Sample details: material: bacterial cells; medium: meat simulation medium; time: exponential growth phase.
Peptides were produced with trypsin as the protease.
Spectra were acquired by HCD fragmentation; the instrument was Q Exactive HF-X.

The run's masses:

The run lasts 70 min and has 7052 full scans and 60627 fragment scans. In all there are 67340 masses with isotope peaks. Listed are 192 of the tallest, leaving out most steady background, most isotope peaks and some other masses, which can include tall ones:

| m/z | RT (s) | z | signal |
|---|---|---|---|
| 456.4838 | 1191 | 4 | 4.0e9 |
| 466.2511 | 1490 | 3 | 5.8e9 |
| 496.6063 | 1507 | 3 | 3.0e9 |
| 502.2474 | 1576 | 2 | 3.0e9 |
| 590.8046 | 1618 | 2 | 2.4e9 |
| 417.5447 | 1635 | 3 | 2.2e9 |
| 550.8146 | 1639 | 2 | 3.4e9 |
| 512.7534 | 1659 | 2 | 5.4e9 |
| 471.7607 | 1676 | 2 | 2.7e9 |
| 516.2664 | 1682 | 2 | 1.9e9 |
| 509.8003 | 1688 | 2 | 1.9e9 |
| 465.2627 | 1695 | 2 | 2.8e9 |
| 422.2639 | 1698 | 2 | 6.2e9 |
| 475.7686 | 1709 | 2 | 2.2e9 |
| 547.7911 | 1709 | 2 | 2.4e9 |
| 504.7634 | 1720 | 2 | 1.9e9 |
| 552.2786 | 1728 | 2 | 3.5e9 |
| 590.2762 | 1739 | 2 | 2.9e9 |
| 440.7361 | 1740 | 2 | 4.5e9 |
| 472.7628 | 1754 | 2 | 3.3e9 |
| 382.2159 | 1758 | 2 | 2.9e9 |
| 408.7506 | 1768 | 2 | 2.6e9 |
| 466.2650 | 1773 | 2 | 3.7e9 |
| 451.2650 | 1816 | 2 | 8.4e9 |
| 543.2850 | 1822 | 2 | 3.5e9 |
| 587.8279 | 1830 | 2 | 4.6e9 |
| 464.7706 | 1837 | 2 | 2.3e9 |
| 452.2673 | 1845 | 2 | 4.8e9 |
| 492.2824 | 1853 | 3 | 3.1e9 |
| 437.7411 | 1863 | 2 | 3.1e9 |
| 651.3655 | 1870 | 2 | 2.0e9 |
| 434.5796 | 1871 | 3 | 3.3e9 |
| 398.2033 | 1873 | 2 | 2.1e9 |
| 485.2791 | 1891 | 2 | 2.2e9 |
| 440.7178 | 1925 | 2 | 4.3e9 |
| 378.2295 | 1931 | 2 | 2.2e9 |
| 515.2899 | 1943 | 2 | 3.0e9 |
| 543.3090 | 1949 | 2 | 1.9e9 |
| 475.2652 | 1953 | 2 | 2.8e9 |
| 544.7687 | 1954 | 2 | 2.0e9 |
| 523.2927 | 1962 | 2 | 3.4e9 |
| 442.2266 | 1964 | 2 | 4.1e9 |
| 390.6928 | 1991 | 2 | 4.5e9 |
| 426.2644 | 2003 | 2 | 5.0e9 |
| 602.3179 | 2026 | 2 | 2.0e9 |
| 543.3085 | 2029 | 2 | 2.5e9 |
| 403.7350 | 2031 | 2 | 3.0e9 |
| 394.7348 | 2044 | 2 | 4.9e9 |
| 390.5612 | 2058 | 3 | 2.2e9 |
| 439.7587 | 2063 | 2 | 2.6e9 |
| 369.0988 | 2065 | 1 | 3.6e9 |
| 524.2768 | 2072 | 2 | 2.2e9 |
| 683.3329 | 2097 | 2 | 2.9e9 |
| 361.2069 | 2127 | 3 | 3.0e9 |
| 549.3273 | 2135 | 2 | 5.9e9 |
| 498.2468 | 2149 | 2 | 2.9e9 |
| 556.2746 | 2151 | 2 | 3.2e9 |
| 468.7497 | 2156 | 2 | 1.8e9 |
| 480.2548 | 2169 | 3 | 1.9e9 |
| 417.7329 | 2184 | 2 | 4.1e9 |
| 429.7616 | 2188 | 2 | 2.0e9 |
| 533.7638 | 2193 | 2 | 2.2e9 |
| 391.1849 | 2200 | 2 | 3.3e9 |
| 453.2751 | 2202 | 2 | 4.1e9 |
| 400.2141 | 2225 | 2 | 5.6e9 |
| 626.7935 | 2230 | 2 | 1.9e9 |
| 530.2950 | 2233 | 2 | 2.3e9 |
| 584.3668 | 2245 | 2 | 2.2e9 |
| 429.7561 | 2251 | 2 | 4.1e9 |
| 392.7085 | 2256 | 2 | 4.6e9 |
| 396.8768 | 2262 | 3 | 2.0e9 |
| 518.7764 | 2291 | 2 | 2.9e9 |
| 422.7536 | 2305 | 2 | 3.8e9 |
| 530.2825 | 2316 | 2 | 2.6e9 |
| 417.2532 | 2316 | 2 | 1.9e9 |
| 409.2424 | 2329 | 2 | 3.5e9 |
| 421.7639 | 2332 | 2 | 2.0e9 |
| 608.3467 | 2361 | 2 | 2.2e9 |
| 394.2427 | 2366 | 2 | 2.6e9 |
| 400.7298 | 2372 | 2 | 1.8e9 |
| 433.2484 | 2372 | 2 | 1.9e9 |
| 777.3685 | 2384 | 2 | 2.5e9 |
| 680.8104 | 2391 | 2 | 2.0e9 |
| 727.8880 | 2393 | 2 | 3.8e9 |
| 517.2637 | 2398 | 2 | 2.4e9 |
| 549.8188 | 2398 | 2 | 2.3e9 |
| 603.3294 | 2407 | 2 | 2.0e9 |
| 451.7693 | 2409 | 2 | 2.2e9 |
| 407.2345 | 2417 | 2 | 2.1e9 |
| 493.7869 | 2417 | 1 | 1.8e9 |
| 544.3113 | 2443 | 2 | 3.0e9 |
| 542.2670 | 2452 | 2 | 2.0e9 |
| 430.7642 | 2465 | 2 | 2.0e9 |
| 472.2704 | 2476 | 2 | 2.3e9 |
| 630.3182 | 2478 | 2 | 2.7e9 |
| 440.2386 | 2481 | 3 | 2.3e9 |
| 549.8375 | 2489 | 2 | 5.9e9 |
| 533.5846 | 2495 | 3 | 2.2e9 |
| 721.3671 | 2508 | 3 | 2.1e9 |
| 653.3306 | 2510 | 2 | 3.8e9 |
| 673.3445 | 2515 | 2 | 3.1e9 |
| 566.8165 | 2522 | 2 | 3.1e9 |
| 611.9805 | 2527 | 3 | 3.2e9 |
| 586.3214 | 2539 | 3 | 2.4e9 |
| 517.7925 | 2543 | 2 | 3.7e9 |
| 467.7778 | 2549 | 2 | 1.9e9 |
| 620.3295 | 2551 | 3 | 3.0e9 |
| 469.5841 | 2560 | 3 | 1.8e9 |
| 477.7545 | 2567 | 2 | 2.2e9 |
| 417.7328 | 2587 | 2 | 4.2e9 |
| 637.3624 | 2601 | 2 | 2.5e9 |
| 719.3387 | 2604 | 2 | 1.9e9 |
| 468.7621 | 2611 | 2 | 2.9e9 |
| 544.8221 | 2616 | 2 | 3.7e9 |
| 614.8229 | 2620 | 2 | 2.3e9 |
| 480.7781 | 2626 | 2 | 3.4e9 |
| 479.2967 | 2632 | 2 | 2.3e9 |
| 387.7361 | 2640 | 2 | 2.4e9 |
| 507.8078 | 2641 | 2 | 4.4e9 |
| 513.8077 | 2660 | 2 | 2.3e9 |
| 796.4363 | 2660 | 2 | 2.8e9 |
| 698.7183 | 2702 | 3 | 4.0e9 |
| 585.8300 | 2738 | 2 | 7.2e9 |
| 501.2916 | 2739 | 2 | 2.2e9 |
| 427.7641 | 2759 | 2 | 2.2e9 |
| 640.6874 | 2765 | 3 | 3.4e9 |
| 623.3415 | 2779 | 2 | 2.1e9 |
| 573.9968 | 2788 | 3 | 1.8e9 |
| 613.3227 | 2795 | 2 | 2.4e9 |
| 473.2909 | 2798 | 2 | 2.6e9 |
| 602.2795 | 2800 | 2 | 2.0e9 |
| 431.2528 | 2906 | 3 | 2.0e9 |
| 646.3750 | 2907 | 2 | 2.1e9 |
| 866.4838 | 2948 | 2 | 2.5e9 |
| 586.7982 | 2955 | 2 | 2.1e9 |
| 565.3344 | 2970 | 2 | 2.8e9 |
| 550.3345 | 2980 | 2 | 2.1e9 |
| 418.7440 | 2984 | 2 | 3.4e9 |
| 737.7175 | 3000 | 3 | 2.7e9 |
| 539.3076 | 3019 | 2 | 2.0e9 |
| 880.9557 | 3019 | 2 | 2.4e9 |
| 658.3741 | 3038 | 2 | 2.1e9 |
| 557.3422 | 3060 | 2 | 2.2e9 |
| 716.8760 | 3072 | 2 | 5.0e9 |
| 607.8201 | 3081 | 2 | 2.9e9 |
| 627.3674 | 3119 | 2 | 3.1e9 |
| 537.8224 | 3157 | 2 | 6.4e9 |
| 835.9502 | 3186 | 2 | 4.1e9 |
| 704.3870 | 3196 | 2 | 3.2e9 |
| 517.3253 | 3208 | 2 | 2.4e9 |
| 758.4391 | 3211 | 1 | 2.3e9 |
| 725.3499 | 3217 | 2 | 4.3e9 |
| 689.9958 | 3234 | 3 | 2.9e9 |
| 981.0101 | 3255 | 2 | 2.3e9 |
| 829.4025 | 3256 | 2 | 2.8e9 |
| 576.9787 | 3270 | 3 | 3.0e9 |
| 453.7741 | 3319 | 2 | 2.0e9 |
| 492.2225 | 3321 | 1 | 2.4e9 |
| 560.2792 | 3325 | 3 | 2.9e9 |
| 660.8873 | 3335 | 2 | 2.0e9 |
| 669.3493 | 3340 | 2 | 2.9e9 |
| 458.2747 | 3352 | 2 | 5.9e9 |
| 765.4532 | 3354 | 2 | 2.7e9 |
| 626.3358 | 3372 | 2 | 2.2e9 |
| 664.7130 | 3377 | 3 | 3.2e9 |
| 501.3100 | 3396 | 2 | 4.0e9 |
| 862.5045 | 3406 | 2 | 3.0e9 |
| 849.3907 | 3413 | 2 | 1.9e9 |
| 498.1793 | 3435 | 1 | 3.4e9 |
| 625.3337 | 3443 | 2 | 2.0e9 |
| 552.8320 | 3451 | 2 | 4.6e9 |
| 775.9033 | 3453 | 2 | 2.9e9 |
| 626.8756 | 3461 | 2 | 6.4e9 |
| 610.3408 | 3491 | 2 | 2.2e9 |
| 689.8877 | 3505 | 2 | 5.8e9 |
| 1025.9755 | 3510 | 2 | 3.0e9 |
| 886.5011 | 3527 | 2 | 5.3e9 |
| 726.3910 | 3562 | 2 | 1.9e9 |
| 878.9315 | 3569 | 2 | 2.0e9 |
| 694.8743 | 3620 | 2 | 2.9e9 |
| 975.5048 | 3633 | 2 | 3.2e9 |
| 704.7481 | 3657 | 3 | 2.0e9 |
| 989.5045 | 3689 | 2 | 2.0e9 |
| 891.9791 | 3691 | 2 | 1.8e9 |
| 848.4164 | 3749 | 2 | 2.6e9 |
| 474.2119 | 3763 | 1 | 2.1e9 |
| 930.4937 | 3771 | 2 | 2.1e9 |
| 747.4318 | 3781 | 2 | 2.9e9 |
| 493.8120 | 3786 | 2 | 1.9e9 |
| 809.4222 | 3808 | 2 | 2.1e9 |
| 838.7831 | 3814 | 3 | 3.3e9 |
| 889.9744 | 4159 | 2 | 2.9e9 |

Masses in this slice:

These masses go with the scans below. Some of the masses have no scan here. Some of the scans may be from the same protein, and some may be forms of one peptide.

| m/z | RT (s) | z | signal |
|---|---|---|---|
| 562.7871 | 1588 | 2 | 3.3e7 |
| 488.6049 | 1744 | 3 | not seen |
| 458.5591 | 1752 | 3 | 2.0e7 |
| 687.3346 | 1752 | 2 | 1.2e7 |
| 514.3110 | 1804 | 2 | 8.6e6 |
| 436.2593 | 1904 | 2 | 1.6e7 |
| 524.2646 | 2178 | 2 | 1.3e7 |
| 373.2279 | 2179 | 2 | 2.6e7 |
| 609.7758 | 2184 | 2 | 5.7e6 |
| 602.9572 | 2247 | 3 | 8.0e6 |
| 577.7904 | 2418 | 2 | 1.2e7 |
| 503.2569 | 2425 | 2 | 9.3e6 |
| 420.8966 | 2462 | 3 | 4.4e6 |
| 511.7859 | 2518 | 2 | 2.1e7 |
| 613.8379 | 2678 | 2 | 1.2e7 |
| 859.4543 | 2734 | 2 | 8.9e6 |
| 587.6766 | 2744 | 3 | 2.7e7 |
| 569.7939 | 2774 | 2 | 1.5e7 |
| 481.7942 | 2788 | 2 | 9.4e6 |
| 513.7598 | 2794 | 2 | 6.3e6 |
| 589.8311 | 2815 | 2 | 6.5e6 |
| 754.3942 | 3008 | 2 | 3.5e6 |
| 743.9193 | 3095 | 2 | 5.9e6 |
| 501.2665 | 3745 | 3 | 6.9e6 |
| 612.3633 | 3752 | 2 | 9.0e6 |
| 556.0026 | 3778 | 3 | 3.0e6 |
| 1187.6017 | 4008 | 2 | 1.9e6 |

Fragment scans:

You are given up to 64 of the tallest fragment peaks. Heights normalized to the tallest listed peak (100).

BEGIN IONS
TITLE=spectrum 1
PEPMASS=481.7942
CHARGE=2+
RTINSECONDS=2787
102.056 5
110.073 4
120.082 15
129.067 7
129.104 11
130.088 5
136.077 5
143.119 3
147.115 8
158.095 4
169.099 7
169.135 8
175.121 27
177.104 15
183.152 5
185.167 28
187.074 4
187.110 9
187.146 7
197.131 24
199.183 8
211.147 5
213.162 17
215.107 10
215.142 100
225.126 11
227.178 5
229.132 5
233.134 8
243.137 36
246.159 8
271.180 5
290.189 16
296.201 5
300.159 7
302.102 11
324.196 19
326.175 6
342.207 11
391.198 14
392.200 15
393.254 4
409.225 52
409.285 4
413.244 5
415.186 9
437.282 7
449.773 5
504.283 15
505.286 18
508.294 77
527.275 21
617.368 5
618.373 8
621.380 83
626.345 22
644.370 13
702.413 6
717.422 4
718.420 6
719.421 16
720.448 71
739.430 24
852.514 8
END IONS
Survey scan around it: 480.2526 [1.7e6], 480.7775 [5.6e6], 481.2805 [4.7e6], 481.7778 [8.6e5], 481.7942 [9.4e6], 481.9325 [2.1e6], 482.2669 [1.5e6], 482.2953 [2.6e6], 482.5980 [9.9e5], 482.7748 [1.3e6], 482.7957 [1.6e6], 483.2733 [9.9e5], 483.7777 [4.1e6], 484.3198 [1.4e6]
Marked peaks:
y1	175.121
y2	246.159
y3	409.225
y4	508.294
y5	621.380
y6	720.448
b2	243.137
b3	342.207
b6	717.422
y1-NH3	158.095
y2-NH3	229.132
y3-NH3	392.200
b2-H2O	225.126
b3-H2O	324.196
b4-H2O	437.282
a1	102.056
a2	215.142
internal IV-CO	185.167
internal IV	213.162
imm(Y)	136.077
Potential peptides: {"EIVLVYAR": "99%"}
From: HD domain-containing protein (KII88_07320, A0AB35G0S0)

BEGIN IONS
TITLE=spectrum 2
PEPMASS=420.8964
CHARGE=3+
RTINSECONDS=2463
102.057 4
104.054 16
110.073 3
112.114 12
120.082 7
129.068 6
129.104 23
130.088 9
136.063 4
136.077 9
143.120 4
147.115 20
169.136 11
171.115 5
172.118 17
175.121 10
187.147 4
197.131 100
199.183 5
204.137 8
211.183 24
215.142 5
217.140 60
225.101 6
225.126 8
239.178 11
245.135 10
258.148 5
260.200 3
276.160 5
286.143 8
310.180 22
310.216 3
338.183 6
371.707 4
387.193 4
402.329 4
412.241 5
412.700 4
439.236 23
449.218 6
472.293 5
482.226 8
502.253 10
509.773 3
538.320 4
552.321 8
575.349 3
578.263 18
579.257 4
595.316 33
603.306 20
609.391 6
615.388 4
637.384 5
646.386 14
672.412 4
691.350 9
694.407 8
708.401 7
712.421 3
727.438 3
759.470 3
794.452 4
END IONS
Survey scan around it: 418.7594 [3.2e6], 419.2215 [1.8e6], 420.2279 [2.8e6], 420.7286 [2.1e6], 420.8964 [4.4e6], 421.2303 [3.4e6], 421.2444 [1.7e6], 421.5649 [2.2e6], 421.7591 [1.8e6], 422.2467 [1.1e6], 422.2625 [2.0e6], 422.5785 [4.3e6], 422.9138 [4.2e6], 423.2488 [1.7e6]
Marked peaks:
y1	175.121
y2	338.183
y3	439.236
y4	552.321
y6	794.452
y8++	509.773
b2-H2O	225.126
b4-H2O	449.218
b5-H2O	578.263
b6-H2O	691.350
a1	102.057
a2	215.142
imm(H)	110.073
imm(Y)	136.077
Potential peptides: {"EISHELLTYR": "99%"}
From: Xylulose kinase (xylB, A0ABS7V0W3)

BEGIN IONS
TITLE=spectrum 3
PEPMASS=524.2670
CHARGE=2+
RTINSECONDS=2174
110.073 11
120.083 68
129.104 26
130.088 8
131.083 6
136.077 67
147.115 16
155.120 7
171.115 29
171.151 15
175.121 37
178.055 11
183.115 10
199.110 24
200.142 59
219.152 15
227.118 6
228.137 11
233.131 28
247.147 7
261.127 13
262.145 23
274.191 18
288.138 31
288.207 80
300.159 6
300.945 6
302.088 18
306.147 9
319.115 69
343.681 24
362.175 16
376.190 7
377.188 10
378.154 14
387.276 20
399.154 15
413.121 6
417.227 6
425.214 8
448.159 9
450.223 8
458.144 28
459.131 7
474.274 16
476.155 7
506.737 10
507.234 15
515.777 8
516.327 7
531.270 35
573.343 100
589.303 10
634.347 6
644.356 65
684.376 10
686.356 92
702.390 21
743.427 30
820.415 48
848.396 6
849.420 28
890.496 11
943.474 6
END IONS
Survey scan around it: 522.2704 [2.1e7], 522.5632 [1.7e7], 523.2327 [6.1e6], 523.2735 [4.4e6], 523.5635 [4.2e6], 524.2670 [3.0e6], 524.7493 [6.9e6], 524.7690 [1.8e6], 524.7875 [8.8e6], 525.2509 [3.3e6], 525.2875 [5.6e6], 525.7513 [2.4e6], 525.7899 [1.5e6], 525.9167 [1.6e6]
Marked peaks:
y1	175.121
y2	288.207
y4	474.274
y5	589.303
y6	686.356
y6++	343.681
y7	849.420
y7++	425.214
b2	199.110
b3	362.175
a2	171.115
internal ADI	300.159
internal PDAD	399.154
imm(Y)	136.077
Potential peptides: {"TPYPDADIR": "99%"}
From: Xylulose kinase (xylB, A0ABS7V0W3)
Probably mixed in: GTFVINQNR (2+, m/z 524.79): b3 306.147, y3 417.227, y4 531.270, y5 644.356, y6 743.427, y7 890.496

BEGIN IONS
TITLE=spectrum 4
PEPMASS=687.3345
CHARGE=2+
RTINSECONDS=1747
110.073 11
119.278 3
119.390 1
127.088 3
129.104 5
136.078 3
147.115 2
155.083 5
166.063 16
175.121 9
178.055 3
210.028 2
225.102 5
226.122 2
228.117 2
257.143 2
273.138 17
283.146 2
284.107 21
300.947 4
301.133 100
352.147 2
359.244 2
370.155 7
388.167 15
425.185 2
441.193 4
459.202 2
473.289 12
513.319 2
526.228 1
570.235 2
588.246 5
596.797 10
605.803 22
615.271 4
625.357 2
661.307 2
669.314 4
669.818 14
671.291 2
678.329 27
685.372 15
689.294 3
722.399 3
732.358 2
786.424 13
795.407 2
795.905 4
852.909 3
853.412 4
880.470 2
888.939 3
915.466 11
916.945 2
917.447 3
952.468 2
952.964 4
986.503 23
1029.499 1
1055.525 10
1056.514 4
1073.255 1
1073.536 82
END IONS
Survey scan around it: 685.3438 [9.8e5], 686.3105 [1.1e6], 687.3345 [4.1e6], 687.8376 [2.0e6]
Marked peaks:
y1	175.121
y3	359.244
y4	473.289
y6	685.372
y7	786.424
y8	915.466
y9	986.503
y10	1073.536
y11++	605.803
b2	301.133
b3	388.167
b4	459.202
b5	588.246
b6	689.294
y10-H2O	1055.525
y10-NH3	1056.514
y11-H2O++	596.797
b3-H2O	370.155
b4-H2O	441.193
b5-H2O	570.235
b6-H2O	671.291
a2	273.138
a6	661.307
p-H2O++	678.329
internal HS	225.102
internal HSAE	425.185
imm(H)	110.073
imm(Y)	136.078
Potential peptides: {"YHSAETPDNALR": "99%"}
From: HD domain-containing protein (KII88_07320, A0AB35G0S0)

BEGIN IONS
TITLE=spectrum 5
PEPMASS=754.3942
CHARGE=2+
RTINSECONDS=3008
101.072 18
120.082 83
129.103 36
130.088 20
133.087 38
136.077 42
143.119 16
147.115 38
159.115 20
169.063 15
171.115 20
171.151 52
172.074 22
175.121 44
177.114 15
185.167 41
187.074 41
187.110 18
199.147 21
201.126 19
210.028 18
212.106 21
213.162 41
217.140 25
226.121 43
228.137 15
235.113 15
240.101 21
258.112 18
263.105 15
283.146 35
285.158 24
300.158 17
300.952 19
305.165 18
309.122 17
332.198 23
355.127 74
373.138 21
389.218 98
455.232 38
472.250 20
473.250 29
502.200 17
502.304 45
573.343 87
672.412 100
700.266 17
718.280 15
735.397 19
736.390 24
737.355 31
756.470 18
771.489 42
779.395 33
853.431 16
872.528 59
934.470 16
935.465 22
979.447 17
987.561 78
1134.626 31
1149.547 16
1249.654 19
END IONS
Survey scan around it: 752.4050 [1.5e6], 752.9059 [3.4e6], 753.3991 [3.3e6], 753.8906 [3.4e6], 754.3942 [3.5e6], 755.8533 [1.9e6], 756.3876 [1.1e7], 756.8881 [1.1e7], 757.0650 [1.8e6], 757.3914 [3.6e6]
Marked peaks:
y1	147.115
y4	332.198
y5	389.218
y6	502.304
y7	573.343
y8	672.412
y9	771.489
y10	872.528
y11	987.561
y12	1134.626
y13	1249.654
b2	187.074
b3	258.112
b4	373.138
y1-H2O	129.103
y1-NH3	130.088
y2-NH3	201.126
b2-H2O	169.063
b3-H2O	240.101
b4-H2O	355.127
b5-H2O	502.200
b7-H2O	718.280
internal VA-CO	143.119
internal VA	171.115
internal VV-CO	171.151
internal GGG	172.074
internal VV	199.147
internal IGG	228.137
internal DF	263.105
internal IGGG	285.158
imm(F)	120.082
Potential peptides: {"EGADFDTVVAIGGGAK at M+1": "65%", "EGAN[Deamidated]FDTVVAIGGGAK at M+1": "25%"}

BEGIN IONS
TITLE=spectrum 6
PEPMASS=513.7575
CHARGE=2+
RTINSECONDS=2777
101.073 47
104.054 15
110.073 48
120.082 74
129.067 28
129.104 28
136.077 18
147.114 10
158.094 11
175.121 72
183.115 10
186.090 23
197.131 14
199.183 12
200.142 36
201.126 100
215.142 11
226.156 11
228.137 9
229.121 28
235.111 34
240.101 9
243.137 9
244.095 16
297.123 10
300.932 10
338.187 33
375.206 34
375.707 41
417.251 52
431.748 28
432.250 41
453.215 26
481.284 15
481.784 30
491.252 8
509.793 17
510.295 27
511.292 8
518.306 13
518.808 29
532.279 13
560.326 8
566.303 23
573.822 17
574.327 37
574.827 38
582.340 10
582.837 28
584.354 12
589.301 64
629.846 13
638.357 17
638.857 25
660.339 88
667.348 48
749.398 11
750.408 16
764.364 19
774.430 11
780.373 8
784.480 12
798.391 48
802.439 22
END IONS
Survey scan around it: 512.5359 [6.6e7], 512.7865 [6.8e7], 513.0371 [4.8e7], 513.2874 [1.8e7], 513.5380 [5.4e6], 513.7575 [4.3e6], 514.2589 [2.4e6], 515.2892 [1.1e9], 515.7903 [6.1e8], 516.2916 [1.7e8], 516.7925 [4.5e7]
Marked peaks:
y1	175.121
y3	453.215
y4	566.303
y5	667.348
y6	798.391
b2	229.121
y1-NH3	158.094
y6-H2O	780.373
a2	201.126
imm(M)	104.054
imm(Y)	136.077
Potential peptides: {"DIMTIYDR": "90%"}
From: Xylulose kinase (xylB, A0ABS7V0W3)
Probably mixed in: KPDLSAHLVGQQIAGDLER (4+, m/z 512.54): b2 226.156, y3 417.251, y4 532.279, y5 589.301, y6 660.339, b7 749.398

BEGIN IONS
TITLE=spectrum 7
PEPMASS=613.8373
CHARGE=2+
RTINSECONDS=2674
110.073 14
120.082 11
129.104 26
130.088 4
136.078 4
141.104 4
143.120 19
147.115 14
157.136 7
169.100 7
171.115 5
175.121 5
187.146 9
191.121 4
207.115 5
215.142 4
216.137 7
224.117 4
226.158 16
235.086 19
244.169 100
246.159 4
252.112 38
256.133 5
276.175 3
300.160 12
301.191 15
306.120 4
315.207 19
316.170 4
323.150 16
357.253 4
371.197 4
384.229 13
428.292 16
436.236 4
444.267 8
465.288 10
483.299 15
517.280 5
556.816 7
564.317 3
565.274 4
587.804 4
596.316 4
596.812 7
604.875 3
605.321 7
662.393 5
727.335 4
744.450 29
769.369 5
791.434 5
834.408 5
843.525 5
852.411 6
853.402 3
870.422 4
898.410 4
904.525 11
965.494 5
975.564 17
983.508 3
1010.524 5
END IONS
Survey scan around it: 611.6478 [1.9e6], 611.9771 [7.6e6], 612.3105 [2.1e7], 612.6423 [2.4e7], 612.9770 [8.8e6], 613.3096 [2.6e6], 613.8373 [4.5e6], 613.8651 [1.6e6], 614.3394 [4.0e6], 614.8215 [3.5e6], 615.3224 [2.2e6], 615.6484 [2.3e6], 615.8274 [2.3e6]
Marked peaks:
y1	147.115
y2	244.169
y3	357.253
y6	662.393
y7	791.434
y8	904.525
y9	975.564
y10++	556.816
b2	252.112
b3	323.150
b4	436.236
b5	565.274
b7	769.369
b8	870.422
b9	983.508
y1-H2O	129.104
y1-NH3	130.088
y2-H2O	226.158
b2-NH3	235.086
b3-NH3	306.120
b8-H2O	852.411
b8-NH3	853.402
b9-H2O	965.494
a2	224.117
p-NH3++	605.321
internal TL-CO	187.146
internal TL	215.142
internal LEG	300.160
internal ALEG	371.197
imm(H)	110.073
imm(F)	120.082
Potential peptides: {"NHALEGFTLPK": "99%"}
From: Xylulose kinase (xylB, A0ABS7V0W3)

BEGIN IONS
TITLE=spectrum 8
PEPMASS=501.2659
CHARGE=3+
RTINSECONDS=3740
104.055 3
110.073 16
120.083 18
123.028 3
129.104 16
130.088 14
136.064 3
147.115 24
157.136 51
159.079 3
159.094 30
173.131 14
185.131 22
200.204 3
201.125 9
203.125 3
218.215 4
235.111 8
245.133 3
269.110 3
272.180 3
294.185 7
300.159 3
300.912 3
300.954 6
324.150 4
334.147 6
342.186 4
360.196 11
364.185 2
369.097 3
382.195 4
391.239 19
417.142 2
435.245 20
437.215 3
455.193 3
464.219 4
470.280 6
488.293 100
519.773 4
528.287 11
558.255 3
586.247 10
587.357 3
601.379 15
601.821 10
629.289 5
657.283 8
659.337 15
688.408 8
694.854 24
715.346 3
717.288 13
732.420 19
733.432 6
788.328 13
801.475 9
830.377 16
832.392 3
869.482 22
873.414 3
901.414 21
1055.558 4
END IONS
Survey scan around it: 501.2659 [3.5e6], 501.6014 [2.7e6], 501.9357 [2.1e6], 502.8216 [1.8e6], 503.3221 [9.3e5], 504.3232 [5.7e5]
Marked peaks:
y1	147.115
y2	294.185
y3	391.239
y4	488.293
y5	601.379
y6	732.420
y7	869.482
y7++	435.245
y8	1055.558
y8++	528.287
y9++	601.821
y10++	659.337
y11++	694.854
b2	185.131
b3	300.159
b7	901.414
y1-H2O	129.104
y1-NH3	130.088
y4-H2O	470.280
y8-NH3++	519.773
a2	157.136
a7	873.414
internal PF	245.133
internal HM	269.110
internal WH	324.150
internal ADF	334.147
internal MLP	342.186
internal HML	382.195
internal WHM	455.193
internal DFWH	586.247
imm(M)	104.055
imm(H)	110.073
imm(F)	120.083
imm(W)	159.094
Potential peptides: {"LADFWHMLPPFK": "99%"}
From: HD domain-containing protein (KII88_07320, A0AB35G0S0)

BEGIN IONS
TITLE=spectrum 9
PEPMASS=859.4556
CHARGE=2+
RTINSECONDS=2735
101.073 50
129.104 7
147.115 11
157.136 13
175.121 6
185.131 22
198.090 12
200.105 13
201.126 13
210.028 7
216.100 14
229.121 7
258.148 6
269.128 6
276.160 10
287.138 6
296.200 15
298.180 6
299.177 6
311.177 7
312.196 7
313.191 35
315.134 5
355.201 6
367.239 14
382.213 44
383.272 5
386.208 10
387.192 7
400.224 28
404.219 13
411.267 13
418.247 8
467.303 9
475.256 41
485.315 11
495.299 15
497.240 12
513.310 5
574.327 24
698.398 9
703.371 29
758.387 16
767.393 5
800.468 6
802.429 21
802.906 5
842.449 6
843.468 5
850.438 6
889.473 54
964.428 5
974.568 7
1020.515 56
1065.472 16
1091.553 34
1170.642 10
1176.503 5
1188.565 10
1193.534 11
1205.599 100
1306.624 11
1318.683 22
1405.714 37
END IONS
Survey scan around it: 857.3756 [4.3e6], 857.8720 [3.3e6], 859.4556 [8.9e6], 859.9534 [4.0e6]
Marked peaks:
y1	147.115
y2	276.160
y3	404.219
y4	475.256
y5	574.327
y6	703.371
y8	889.473
y9	1020.515
y10	1091.553
y11	1205.599
y12	1318.683
y13	1405.714
y14++	767.393
y15++	802.906
b2	185.131
b3	313.191
b4	400.224
b5	513.310
b7	698.398
y1-H2O	129.104
y2-H2O	258.148
y3-H2O	386.208
y3-NH3	387.192
y11-NH3	1188.565
y14-H2O++	758.387
b4-H2O	382.213
b5-H2O	495.299
a2	157.136
a5	485.315
internal QS-H2O	198.090
internal AQ	200.105
internal SI	201.126
internal QS	216.100
internal VE	229.121
internal AQS-H2O	269.128
internal AQS	287.138
internal INA	299.177
imm(Q)	101.073
Potential peptides: {"LAQSINAMSVEVAQEK": "99%"}
From: HD domain-containing protein (KII88_07320, A0AB35G0S0)

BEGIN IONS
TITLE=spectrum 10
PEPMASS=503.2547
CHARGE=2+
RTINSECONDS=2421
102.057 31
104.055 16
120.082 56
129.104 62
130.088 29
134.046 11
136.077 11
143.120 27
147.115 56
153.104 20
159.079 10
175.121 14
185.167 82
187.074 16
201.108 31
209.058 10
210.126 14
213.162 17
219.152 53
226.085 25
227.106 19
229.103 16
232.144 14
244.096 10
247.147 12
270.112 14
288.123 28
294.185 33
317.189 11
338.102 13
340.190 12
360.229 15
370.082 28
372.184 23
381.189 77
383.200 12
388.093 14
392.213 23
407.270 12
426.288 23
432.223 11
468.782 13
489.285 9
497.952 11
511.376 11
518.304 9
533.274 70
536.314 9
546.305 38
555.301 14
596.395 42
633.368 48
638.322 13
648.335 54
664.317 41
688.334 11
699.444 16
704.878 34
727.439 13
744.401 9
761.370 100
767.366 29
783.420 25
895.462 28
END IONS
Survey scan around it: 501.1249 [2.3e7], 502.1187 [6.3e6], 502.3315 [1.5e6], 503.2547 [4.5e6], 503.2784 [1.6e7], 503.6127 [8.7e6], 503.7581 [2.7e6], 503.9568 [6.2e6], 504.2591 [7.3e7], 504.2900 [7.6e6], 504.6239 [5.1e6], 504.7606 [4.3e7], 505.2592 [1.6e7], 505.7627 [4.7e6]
Marked peaks:
y1	147.115
y2	294.185
y3	407.270
y4	536.314
y5	633.368
y5++	317.189
b2	244.096
y1-H2O	129.104
y1-NH3	130.088
y4-H2O	518.304
y6-H2O	744.401
b2-H2O	226.085
a1	102.057
internal PEI	340.190
imm(F)	120.082
Potential peptides: {"ENEPEIFK": "99%"}
From: Xylulose kinase (xylB, A0ABS7V0W3)

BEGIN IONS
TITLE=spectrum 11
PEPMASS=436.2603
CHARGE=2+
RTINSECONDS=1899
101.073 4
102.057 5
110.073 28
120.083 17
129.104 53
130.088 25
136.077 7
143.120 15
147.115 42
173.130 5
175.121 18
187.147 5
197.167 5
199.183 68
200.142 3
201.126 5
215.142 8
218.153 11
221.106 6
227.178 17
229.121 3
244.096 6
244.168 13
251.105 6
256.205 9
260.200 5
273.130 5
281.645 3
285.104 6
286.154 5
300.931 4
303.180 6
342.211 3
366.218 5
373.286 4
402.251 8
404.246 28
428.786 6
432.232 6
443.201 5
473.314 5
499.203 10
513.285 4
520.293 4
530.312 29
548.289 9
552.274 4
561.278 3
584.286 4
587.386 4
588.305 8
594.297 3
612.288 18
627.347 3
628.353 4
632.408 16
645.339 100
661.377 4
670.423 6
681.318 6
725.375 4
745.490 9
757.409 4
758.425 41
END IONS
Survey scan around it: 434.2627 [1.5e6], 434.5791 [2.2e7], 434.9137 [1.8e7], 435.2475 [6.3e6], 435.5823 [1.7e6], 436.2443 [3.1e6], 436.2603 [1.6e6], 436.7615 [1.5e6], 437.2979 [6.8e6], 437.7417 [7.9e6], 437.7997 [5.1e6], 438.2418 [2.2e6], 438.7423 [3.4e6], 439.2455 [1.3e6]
Marked peaks:
y1	175.121
y2	303.180
y3	402.251
y4	530.312
y5	645.339
y6	758.425
b2	227.178
y2-NH3	286.154
y4-NH3	513.285
a2	199.183
imm(Q)	101.073
Potential peptides: {"ILDQVQR": "99%"}
From: HD domain-containing protein (KII88_07320, A0AB35G0S0)
Probably mixed in: HM[Oxidation]VDLIK (2+, m/z 436.24): y1 147.115, y2 260.200, b2 285.104, y3 373.286, b4 499.203, y5 587.386, b5 612.288, b6 725.375

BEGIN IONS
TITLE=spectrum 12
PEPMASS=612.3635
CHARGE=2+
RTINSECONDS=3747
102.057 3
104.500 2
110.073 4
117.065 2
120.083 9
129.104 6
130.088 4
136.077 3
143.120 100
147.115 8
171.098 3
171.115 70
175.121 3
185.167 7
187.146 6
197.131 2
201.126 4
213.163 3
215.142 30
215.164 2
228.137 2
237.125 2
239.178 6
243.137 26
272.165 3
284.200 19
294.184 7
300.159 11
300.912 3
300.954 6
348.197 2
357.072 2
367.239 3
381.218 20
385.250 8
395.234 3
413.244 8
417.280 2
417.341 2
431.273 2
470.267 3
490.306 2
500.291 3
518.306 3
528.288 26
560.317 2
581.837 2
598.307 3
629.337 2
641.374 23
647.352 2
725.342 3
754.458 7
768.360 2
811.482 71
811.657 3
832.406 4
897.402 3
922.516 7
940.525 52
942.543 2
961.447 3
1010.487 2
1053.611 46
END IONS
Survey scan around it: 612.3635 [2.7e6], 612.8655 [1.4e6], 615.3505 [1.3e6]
Marked peaks:
y1	147.115
y2	294.184
y3	381.218
y4	528.288
y5	641.374
y6	754.458
y7	811.482
y8	940.525
y9	1053.611
b2	171.115
b3	284.200
b4	413.244
b5	470.267
y1-H2O	129.104
y1-NH3	130.088
y8-H2O	922.516
y9-H2O++	518.306
b4-H2O	395.234
a2	143.120
a4	385.250
internal VL-CO	185.167
internal VL	213.163
internal LE-CO	215.142
internal LE	243.137
internal LEG	300.159
internal IFS	348.197
internal GIIF	431.273
imm(E)	102.057
imm(F)	120.083
Potential peptides: {"AVLEGIIFSFK": "99%"}
From: Xylulose kinase (xylB, A0ABS7V0W3)

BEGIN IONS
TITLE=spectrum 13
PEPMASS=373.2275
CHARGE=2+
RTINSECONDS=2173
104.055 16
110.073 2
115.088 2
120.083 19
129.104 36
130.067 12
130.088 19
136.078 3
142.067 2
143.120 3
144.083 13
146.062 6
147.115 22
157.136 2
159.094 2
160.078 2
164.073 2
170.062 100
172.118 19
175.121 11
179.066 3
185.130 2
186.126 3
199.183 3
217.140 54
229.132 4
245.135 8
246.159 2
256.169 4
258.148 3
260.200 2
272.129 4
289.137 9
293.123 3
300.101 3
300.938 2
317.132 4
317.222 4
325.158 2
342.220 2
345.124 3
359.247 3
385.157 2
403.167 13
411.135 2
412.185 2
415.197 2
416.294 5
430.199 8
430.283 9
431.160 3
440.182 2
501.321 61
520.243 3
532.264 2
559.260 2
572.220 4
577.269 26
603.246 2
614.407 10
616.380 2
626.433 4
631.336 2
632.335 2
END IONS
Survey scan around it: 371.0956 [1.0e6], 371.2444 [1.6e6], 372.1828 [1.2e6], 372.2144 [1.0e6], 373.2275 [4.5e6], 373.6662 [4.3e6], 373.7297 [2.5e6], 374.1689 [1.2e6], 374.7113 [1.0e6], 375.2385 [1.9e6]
Marked peaks:
y1	175.121
y2	246.159
y3	359.247
y4	430.283
y5	501.321
y6	614.407
b2	245.135
y2-NH3	229.132
y3-NH3	342.220
a2	217.140
internal IAA	256.169
imm(M)	104.055
Potential peptides: {"MIAAIAR": "99%"}
From: HD domain-containing protein (KII88_07320, A0AB35G0S0)

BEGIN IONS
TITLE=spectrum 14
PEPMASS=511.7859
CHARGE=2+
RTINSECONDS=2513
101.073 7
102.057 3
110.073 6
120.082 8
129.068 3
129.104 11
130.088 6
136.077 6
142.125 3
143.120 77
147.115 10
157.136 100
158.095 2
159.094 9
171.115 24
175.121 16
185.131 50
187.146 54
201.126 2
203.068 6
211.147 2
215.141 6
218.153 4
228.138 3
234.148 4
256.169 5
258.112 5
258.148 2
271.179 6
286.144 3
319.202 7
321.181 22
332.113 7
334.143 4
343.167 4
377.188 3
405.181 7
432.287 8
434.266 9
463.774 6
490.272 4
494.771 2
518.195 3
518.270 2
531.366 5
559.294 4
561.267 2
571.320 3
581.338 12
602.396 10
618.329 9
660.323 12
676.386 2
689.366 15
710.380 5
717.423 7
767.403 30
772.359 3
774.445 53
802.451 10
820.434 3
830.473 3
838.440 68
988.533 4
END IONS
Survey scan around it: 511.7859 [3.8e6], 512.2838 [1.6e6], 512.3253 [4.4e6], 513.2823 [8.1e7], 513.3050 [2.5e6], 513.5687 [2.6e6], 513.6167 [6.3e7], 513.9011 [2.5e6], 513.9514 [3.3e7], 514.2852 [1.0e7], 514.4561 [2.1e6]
Marked peaks:
y1	147.115
y2	234.148
y3	321.181
y4	434.266
y5	581.338
y6	710.380
y7	767.403
y8	838.440
b2	185.131
b3	256.169
y1-H2O	129.104
y1-NH3	130.088
y8-H2O	820.434
a2	157.136
internal AG-CO	101.073
internal AG	129.068
internal IS	201.126
internal AGE	258.112
internal GEF	334.143
internal AGEF	405.181
imm(E)	102.057
imm(F)	120.082
Potential peptides: {"ALAGEFISSK": "99%"}
From: HD domain-containing protein (KII88_07320, A0AB35G0S0)

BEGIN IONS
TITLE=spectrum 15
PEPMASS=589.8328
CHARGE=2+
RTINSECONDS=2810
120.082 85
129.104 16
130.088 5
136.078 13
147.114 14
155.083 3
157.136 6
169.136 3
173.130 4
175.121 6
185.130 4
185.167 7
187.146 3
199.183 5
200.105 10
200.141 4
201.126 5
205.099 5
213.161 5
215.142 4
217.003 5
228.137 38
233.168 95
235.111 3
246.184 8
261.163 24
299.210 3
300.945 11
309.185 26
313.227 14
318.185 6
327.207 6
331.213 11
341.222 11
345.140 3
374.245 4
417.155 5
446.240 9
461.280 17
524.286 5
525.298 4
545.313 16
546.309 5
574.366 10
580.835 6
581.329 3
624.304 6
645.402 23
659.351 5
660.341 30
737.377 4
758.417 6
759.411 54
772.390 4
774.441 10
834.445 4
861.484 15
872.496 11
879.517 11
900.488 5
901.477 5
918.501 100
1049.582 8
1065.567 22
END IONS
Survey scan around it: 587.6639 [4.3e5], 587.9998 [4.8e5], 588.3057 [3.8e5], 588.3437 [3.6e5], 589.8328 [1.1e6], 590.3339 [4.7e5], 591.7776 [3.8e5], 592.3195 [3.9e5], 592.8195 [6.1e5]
Marked peaks:
y1	147.114
y2	246.184
y3	374.245
y4	461.280
y5	574.366
y6	645.402
y7	774.441
y8	861.484
y9	918.501
y10	1065.567
b2	261.163
b3	318.185
y1-H2O	129.104
y1-NH3	130.088
y9-H2O	900.488
y9-NH3	901.477
y10-H2O++	524.286
a2	233.168
p-H2O++	580.835
internal AL-CO	157.136
internal LS-CO	173.130
internal AL	185.130
internal QV-CO	200.141
internal LS	201.126
internal FG	205.099
internal QV	228.137
imm(F)	120.082
Potential peptides: {"LFGSEALSQVK": "99%"}
From: HD domain-containing protein (KII88_07320, A0AB35G0S0)

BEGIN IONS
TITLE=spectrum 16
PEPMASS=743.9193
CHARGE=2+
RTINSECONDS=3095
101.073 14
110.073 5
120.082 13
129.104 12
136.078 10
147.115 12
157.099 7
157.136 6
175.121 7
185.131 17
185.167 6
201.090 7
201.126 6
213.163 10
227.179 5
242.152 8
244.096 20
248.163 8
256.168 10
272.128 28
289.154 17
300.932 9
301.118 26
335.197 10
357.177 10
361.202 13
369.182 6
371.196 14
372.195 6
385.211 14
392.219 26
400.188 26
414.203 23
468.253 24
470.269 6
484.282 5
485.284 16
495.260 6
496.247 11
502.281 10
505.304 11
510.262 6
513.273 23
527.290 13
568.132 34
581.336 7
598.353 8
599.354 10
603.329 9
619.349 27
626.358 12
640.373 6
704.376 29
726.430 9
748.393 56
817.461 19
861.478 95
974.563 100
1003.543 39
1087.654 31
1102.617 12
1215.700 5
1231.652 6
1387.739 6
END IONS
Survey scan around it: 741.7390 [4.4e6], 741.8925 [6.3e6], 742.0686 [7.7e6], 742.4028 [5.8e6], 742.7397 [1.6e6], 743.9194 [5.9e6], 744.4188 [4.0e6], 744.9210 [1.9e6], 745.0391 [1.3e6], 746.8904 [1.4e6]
Marked peaks:
y1	147.115
y2	248.163
y3	335.197
y4	392.219
y5	505.304
y6	619.349
y7	748.393
y8	861.478
y9	974.563
y10	1087.654
y11	1215.700
b2	157.099
b3	272.128
b4	400.188
b5	513.273
b6	626.358
y11-H2O++	599.354
b5-H2O	495.260
b5-NH3	496.247
a2	129.104
a4	372.195
internal LL	227.179
internal QL	242.152
internal DQ	244.096
internal GDQ	301.118
internal GDQL	414.203
internal DQLL	470.269
imm(Q)	101.073
Potential peptides: {"VGDQLLLENIGSTK": "99%"}
From: YibE/F family protein (KII88_01955, A0AB35FXM9)

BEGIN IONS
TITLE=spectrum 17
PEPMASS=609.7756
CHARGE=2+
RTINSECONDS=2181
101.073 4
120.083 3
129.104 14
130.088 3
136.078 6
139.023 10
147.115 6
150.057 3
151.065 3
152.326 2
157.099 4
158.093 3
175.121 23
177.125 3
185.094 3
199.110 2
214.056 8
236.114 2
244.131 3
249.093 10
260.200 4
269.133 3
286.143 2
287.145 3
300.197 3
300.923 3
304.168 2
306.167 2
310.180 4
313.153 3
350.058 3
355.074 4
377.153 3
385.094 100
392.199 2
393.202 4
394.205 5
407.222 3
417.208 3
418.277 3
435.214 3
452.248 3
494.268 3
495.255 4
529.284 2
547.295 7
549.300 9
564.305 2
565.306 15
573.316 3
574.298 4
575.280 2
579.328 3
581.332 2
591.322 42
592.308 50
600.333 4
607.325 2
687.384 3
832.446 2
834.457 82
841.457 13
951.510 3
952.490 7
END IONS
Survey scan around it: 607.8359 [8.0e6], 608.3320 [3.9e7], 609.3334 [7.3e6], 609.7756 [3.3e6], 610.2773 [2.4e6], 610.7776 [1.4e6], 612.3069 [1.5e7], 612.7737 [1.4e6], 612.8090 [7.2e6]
Marked peaks: none made
Potential peptides: no peptide assigned

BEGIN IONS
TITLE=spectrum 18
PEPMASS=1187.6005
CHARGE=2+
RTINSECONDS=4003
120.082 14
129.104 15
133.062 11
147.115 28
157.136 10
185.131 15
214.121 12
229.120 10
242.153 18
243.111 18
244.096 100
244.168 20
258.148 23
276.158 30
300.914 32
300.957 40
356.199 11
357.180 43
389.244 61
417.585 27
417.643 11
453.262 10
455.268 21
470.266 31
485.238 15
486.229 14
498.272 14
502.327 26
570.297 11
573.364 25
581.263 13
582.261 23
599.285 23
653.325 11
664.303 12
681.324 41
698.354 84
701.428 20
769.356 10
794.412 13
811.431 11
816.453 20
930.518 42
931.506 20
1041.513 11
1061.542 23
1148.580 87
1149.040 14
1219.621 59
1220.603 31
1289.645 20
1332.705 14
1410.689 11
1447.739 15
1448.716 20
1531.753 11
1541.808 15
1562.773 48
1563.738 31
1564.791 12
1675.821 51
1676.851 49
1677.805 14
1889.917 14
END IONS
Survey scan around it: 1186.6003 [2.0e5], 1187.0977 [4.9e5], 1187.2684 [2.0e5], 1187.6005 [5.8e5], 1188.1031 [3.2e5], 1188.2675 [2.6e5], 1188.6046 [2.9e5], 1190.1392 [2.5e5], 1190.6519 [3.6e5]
Marked peaks:
y1	147.115
y2	276.158
y3	389.244
y4	502.327
y5	573.364
y6	701.428
y7	816.453
y9	1061.542
y10	1148.580
y11	1219.621
y12	1332.705
y13	1447.739
y14	1562.773
y15	1675.821
b2	244.096
b3	357.180
b4	485.238
b5	599.285
b6	698.354
b7	811.431
b9	1041.513
y1-H2O	129.104
y2-H2O	258.148
b5-H2O	581.263
b5-NH3	582.261
b6-NH3	681.324
b7-NH3	794.412
internal LA-CO	157.136
internal LA	185.131
internal NV	214.121
internal ID	229.120
internal QL	242.153
internal QN	243.111
internal LQN	356.199
internal LQNV	455.268
Potential peptides: {"DQLQNVIDDLASMNDQAIIEK at M+1": "99%"}
From: HD domain-containing protein (KII88_07320, A0AB35G0S0)

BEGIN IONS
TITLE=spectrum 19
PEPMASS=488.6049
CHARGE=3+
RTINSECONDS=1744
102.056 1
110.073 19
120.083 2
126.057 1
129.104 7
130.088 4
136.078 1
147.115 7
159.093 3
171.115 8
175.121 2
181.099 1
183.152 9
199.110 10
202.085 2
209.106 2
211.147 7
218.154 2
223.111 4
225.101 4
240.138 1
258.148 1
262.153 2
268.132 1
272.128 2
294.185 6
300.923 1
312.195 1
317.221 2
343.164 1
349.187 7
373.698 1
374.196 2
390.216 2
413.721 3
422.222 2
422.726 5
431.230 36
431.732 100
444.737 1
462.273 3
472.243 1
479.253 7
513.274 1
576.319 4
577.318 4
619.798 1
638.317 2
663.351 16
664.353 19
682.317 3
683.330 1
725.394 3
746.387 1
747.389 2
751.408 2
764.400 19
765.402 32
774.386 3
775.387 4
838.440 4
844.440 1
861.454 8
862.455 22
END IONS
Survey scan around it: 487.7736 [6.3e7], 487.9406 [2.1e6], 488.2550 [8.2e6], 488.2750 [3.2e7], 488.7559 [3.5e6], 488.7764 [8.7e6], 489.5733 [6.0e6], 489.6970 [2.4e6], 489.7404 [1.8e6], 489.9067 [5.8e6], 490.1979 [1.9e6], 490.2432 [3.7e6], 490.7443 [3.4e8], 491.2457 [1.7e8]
Marked peaks: none made
Potential peptides: none found

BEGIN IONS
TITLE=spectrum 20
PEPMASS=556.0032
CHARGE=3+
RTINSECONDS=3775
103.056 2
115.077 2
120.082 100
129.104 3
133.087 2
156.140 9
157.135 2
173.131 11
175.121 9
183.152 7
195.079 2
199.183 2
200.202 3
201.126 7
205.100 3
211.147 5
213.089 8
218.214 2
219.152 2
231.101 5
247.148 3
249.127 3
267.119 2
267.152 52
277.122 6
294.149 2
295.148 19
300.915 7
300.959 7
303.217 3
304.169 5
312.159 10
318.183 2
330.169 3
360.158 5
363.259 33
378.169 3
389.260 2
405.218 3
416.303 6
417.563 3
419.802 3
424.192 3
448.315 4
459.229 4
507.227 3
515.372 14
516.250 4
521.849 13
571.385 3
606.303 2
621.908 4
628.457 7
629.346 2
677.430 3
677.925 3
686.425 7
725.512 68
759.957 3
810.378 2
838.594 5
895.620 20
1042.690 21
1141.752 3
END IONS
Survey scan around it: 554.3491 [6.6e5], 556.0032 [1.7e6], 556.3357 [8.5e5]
Marked peaks:
y1	175.121
y2	303.217
y3	416.303
y4	515.372
y5	628.457
y6	725.512
y6++	363.259
y7	838.594
y7++	419.802
y8	895.620
y8++	448.315
y9	1042.690
y9++	521.849
y10	1141.752
y10++	571.385
y11++	621.908
y12++	686.425
y13++	759.957
b2	295.148
b3	424.192
y12-H2O++	677.430
b4-H2O	507.227
b5-H2O	606.303
a2	267.152
internal TV-CO	173.131
internal LP-CO	183.152
internal TV	201.126
internal FG	205.100
internal LP	211.147
internal ET-H2O	213.089
internal VF-CO	219.152
internal ET	231.101
internal VF	247.148
internal FE-CO	249.127
internal FE	277.122
internal VFG	304.169
internal ETV-H2O	312.159
internal FGL	318.183
internal ETV	330.169
internal FET-H2O	360.158
internal FET	378.169
internal TVFG	405.218
imm(F)	120.082
y12-H2O++ iso1	677.925
Potential peptides: {"FFETVFGLPIVLKR": "99%"}
From: HD domain-containing protein (KII88_07320, A0AB35G0S0)

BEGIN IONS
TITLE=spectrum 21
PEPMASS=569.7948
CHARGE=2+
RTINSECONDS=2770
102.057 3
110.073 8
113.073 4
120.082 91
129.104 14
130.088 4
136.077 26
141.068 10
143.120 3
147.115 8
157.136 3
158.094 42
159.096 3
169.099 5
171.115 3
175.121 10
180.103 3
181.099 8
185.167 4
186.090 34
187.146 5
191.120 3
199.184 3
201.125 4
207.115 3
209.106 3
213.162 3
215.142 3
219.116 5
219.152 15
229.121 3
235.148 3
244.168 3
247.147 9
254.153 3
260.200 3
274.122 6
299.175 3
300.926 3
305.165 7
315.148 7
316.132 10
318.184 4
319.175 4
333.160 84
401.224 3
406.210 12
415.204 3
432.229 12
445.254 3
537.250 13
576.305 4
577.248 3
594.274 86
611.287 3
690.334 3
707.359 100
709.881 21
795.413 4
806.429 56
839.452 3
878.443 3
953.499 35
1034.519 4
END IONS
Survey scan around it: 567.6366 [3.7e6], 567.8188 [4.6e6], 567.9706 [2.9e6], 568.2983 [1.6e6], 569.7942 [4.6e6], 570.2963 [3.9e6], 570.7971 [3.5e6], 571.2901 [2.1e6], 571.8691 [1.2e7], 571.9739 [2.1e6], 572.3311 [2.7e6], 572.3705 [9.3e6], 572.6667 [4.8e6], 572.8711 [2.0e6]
Marked peaks:
y1	175.121
y3	319.175
y4	406.210
y5	537.250
y6	594.274
y7	707.359
y8	806.429
y9	953.499
b2	186.090
b3	333.160
b4	432.229
y6-NH3	577.248
y7-NH3	690.334
b3-H2O	315.148
b3-NH3	316.132
b4-NH3	415.204
a2	158.094
a3	305.165
internal LG-CO	143.120
internal LG	171.115
internal VL-CO	185.167
internal AF-CO	191.120
internal VL	213.162
internal AF	219.116
internal FV-CO	219.152
internal FV	247.147
internal AFV	318.184
internal VLGM	401.224
imm(F)	120.082
a2 iso1	159.096
Potential peptides: {"NAFVLGMSSGR": "99%"}
From: HD domain-containing protein (KII88_07320, A0AB35G0S0)

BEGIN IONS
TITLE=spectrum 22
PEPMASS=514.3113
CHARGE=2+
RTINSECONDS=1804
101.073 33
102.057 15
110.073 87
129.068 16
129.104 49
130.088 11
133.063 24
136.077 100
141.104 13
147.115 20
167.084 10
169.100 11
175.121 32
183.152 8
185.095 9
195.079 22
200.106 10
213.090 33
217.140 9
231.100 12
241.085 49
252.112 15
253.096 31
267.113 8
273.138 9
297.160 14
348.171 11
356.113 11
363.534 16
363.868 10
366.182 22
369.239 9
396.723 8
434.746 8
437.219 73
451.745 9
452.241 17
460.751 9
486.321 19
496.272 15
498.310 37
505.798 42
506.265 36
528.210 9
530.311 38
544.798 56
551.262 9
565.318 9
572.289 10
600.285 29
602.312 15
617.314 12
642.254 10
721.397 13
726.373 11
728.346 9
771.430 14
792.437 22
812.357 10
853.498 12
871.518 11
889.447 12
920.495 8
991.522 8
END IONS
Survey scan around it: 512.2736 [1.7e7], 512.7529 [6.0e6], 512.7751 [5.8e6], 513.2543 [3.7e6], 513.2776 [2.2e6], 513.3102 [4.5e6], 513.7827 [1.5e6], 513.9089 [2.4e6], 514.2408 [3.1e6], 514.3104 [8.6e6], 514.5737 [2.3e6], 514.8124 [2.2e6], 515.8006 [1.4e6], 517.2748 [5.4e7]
Marked peaks:
y1	175.121
y4	530.311
b4	498.310
b7	853.498
p-NH3++	505.798
Potential peptides: {"RILDQVQR": "80%"}
From: HD domain-containing protein (KII88_07320, A0AB35G0S0), if the peptide is right

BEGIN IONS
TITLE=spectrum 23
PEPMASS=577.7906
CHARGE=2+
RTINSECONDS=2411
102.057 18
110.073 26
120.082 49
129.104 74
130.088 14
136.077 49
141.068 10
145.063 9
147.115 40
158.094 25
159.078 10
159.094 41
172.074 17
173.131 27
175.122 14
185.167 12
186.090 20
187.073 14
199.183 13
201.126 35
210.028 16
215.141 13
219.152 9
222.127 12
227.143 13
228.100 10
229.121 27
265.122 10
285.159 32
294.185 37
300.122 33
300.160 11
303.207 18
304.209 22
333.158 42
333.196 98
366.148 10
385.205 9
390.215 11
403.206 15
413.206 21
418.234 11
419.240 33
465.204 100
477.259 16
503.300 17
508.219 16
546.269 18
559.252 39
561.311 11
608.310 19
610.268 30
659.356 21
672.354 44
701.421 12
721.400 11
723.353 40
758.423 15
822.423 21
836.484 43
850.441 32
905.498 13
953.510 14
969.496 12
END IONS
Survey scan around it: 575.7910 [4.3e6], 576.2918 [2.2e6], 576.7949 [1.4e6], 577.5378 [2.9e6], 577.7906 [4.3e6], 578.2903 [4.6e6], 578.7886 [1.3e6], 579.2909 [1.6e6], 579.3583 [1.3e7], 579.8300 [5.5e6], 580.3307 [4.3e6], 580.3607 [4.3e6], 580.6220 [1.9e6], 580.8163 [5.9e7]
Relative to scan 21, the neutral mass is about 15.99 Da heavier. The peaks in common include that scan's b2, b3 and y1. Moved by the same mass: that scan's y6 to 610.268, y7 to 723.353, y8 to 822.423, y9 to 969.496.
Marked peaks:
y1	175.122
y6	610.268
y7	723.353
y8	822.423
y9	969.496
b2	186.090
b3	333.158
y6-CH4SO	546.269
y7-CH4SO	659.356
y8-CH4SO	758.423
y8-NH3++	403.206
y9-CH4SO	905.498
a2	158.094
imm(F)	120.082
Potential peptides: {"NAFVLGM[Oxidation]SSGR": "99%"}
From: HD domain-containing protein (KII88_07320, A0AB35G0S0)

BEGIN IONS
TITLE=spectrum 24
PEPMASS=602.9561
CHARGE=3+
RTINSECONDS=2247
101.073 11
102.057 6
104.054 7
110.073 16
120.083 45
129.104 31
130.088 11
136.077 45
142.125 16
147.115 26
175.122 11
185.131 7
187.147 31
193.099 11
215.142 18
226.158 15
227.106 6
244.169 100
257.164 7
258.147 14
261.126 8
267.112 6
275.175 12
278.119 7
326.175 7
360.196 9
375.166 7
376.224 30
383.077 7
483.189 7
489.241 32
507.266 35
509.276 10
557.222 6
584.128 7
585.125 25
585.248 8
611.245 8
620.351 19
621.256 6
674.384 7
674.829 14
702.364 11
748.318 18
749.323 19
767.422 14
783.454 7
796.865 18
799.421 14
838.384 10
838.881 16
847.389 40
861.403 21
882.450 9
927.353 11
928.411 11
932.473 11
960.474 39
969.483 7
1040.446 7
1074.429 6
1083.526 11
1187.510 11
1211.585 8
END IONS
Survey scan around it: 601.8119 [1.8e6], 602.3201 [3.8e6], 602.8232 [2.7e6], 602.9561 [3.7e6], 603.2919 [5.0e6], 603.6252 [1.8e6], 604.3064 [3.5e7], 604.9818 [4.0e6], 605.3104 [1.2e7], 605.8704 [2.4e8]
Marked peaks:
y1	147.115
y2	275.175
y3	376.224
y4	507.266
y5	620.351
y6	767.422
y7	882.450
y8	969.483
y9	1083.526
y10	1211.585
y11++	674.829
y13++	796.865
y14++	847.389
b2	215.142
b7	838.384
b9	1040.446
b10	1187.510
y1-H2O	129.104
y1-NH3	130.088
y2-H2O	257.164
y2-NH3	258.147
y14-NH3++	838.881
a2	187.147
internal EH	267.112
internal TDEH	483.189
imm(Q)	101.073
imm(E)	102.057
imm(M)	104.054
imm(H)	110.073
imm(F)	120.083
Potential peptides: {"ITDEHQNSDFIMTQK": "99%"}
From: YibE/F family protein (KII88_01955, A0AB35FXM9)

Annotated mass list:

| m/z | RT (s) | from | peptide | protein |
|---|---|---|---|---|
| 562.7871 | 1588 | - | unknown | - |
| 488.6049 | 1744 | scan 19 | unknown | - |
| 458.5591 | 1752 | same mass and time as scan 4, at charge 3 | YHSAETPDNALR | HD domain-containing protein (A0AB35G0S0) |
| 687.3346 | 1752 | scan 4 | YHSAETPDNALR | HD domain-containing protein (A0AB35G0S0) |
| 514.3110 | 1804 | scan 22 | RILDQVQR (uncertain) | HD domain-containing protein (A0AB35G0S0), if the peptide is right |
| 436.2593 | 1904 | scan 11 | ILDQVQR | HD domain-containing protein (A0AB35G0S0) |
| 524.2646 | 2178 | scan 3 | TPYPDADIR | xylB |
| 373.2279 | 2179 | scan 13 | MIAAIAR | HD domain-containing protein (A0AB35G0S0) |
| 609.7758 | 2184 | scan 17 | unknown | - |
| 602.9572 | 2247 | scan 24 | ITDEHQNSDFIMTQK | YibE/F family protein (A0AB35FXM9) |
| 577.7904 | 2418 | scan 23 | NAFVLGM[Oxidation]SSGR | HD domain-containing protein (A0AB35G0S0) |
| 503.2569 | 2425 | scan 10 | ENEPEIFK | xylB |
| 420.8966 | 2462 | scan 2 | EISHELLTYR | xylB |
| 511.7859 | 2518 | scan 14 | ALAGEFISSK | HD domain-containing protein (A0AB35G0S0) |
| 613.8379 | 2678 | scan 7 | NHALEGFTLPK | xylB |
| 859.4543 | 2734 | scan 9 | LAQSINAMSVEVAQEK | HD domain-containing protein (A0AB35G0S0) |
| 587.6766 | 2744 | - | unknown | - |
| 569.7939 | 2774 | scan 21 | NAFVLGMSSGR | HD domain-containing protein (A0AB35G0S0) |
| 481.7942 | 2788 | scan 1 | EIVLVYAR | HD domain-containing protein (A0AB35G0S0) |
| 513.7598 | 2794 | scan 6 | DIMTIYDR | xylB |
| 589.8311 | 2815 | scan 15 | LFGSEALSQVK | HD domain-containing protein (A0AB35G0S0) |
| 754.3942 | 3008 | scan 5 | EGADFDTVVAIGGGAK at M+1 (uncertain) | - |
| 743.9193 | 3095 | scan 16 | VGDQLLLENIGSTK | YibE/F family protein (A0AB35FXM9) |
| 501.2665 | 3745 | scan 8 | LADFWHMLPPFK | HD domain-containing protein (A0AB35G0S0) |
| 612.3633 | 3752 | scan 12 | AVLEGIIFSFK | xylB |
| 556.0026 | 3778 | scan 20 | FFETVFGLPIVLKR | HD domain-containing protein (A0AB35G0S0) |
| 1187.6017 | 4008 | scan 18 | DQLQNVIDDLASMNDQAIIEK at M+1 | HD domain-containing protein (A0AB35G0S0) |

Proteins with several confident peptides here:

- Scans 1, 4, 8, 9, 11, 13, 14, 15, 18, 20, 21 and 23: 11 peptides of HD domain-containing protein (KII88_07320, A0AB35G0S0). These scans cover residues 53-59, 74-84, 132-142, 166-203, 233-253, 324-331, 392-410 and 479-492 of its 497 residues. Scan 22 may belong here too.
- Scans 2, 3, 6, 7, 10 and 12: 6 peptides of Xylulose kinase (xylB, A0ABS7V0W3). These scans cover residues 127-137, 143-150, 346-354, 372-390 and 489-498 of its 503 residues.
- Scans 16 and 24: 2 peptides of YibE/F family protein (KII88_01955, A0AB35FXM9). These scans cover residues 49-63 and 94-107 of its 362 residues.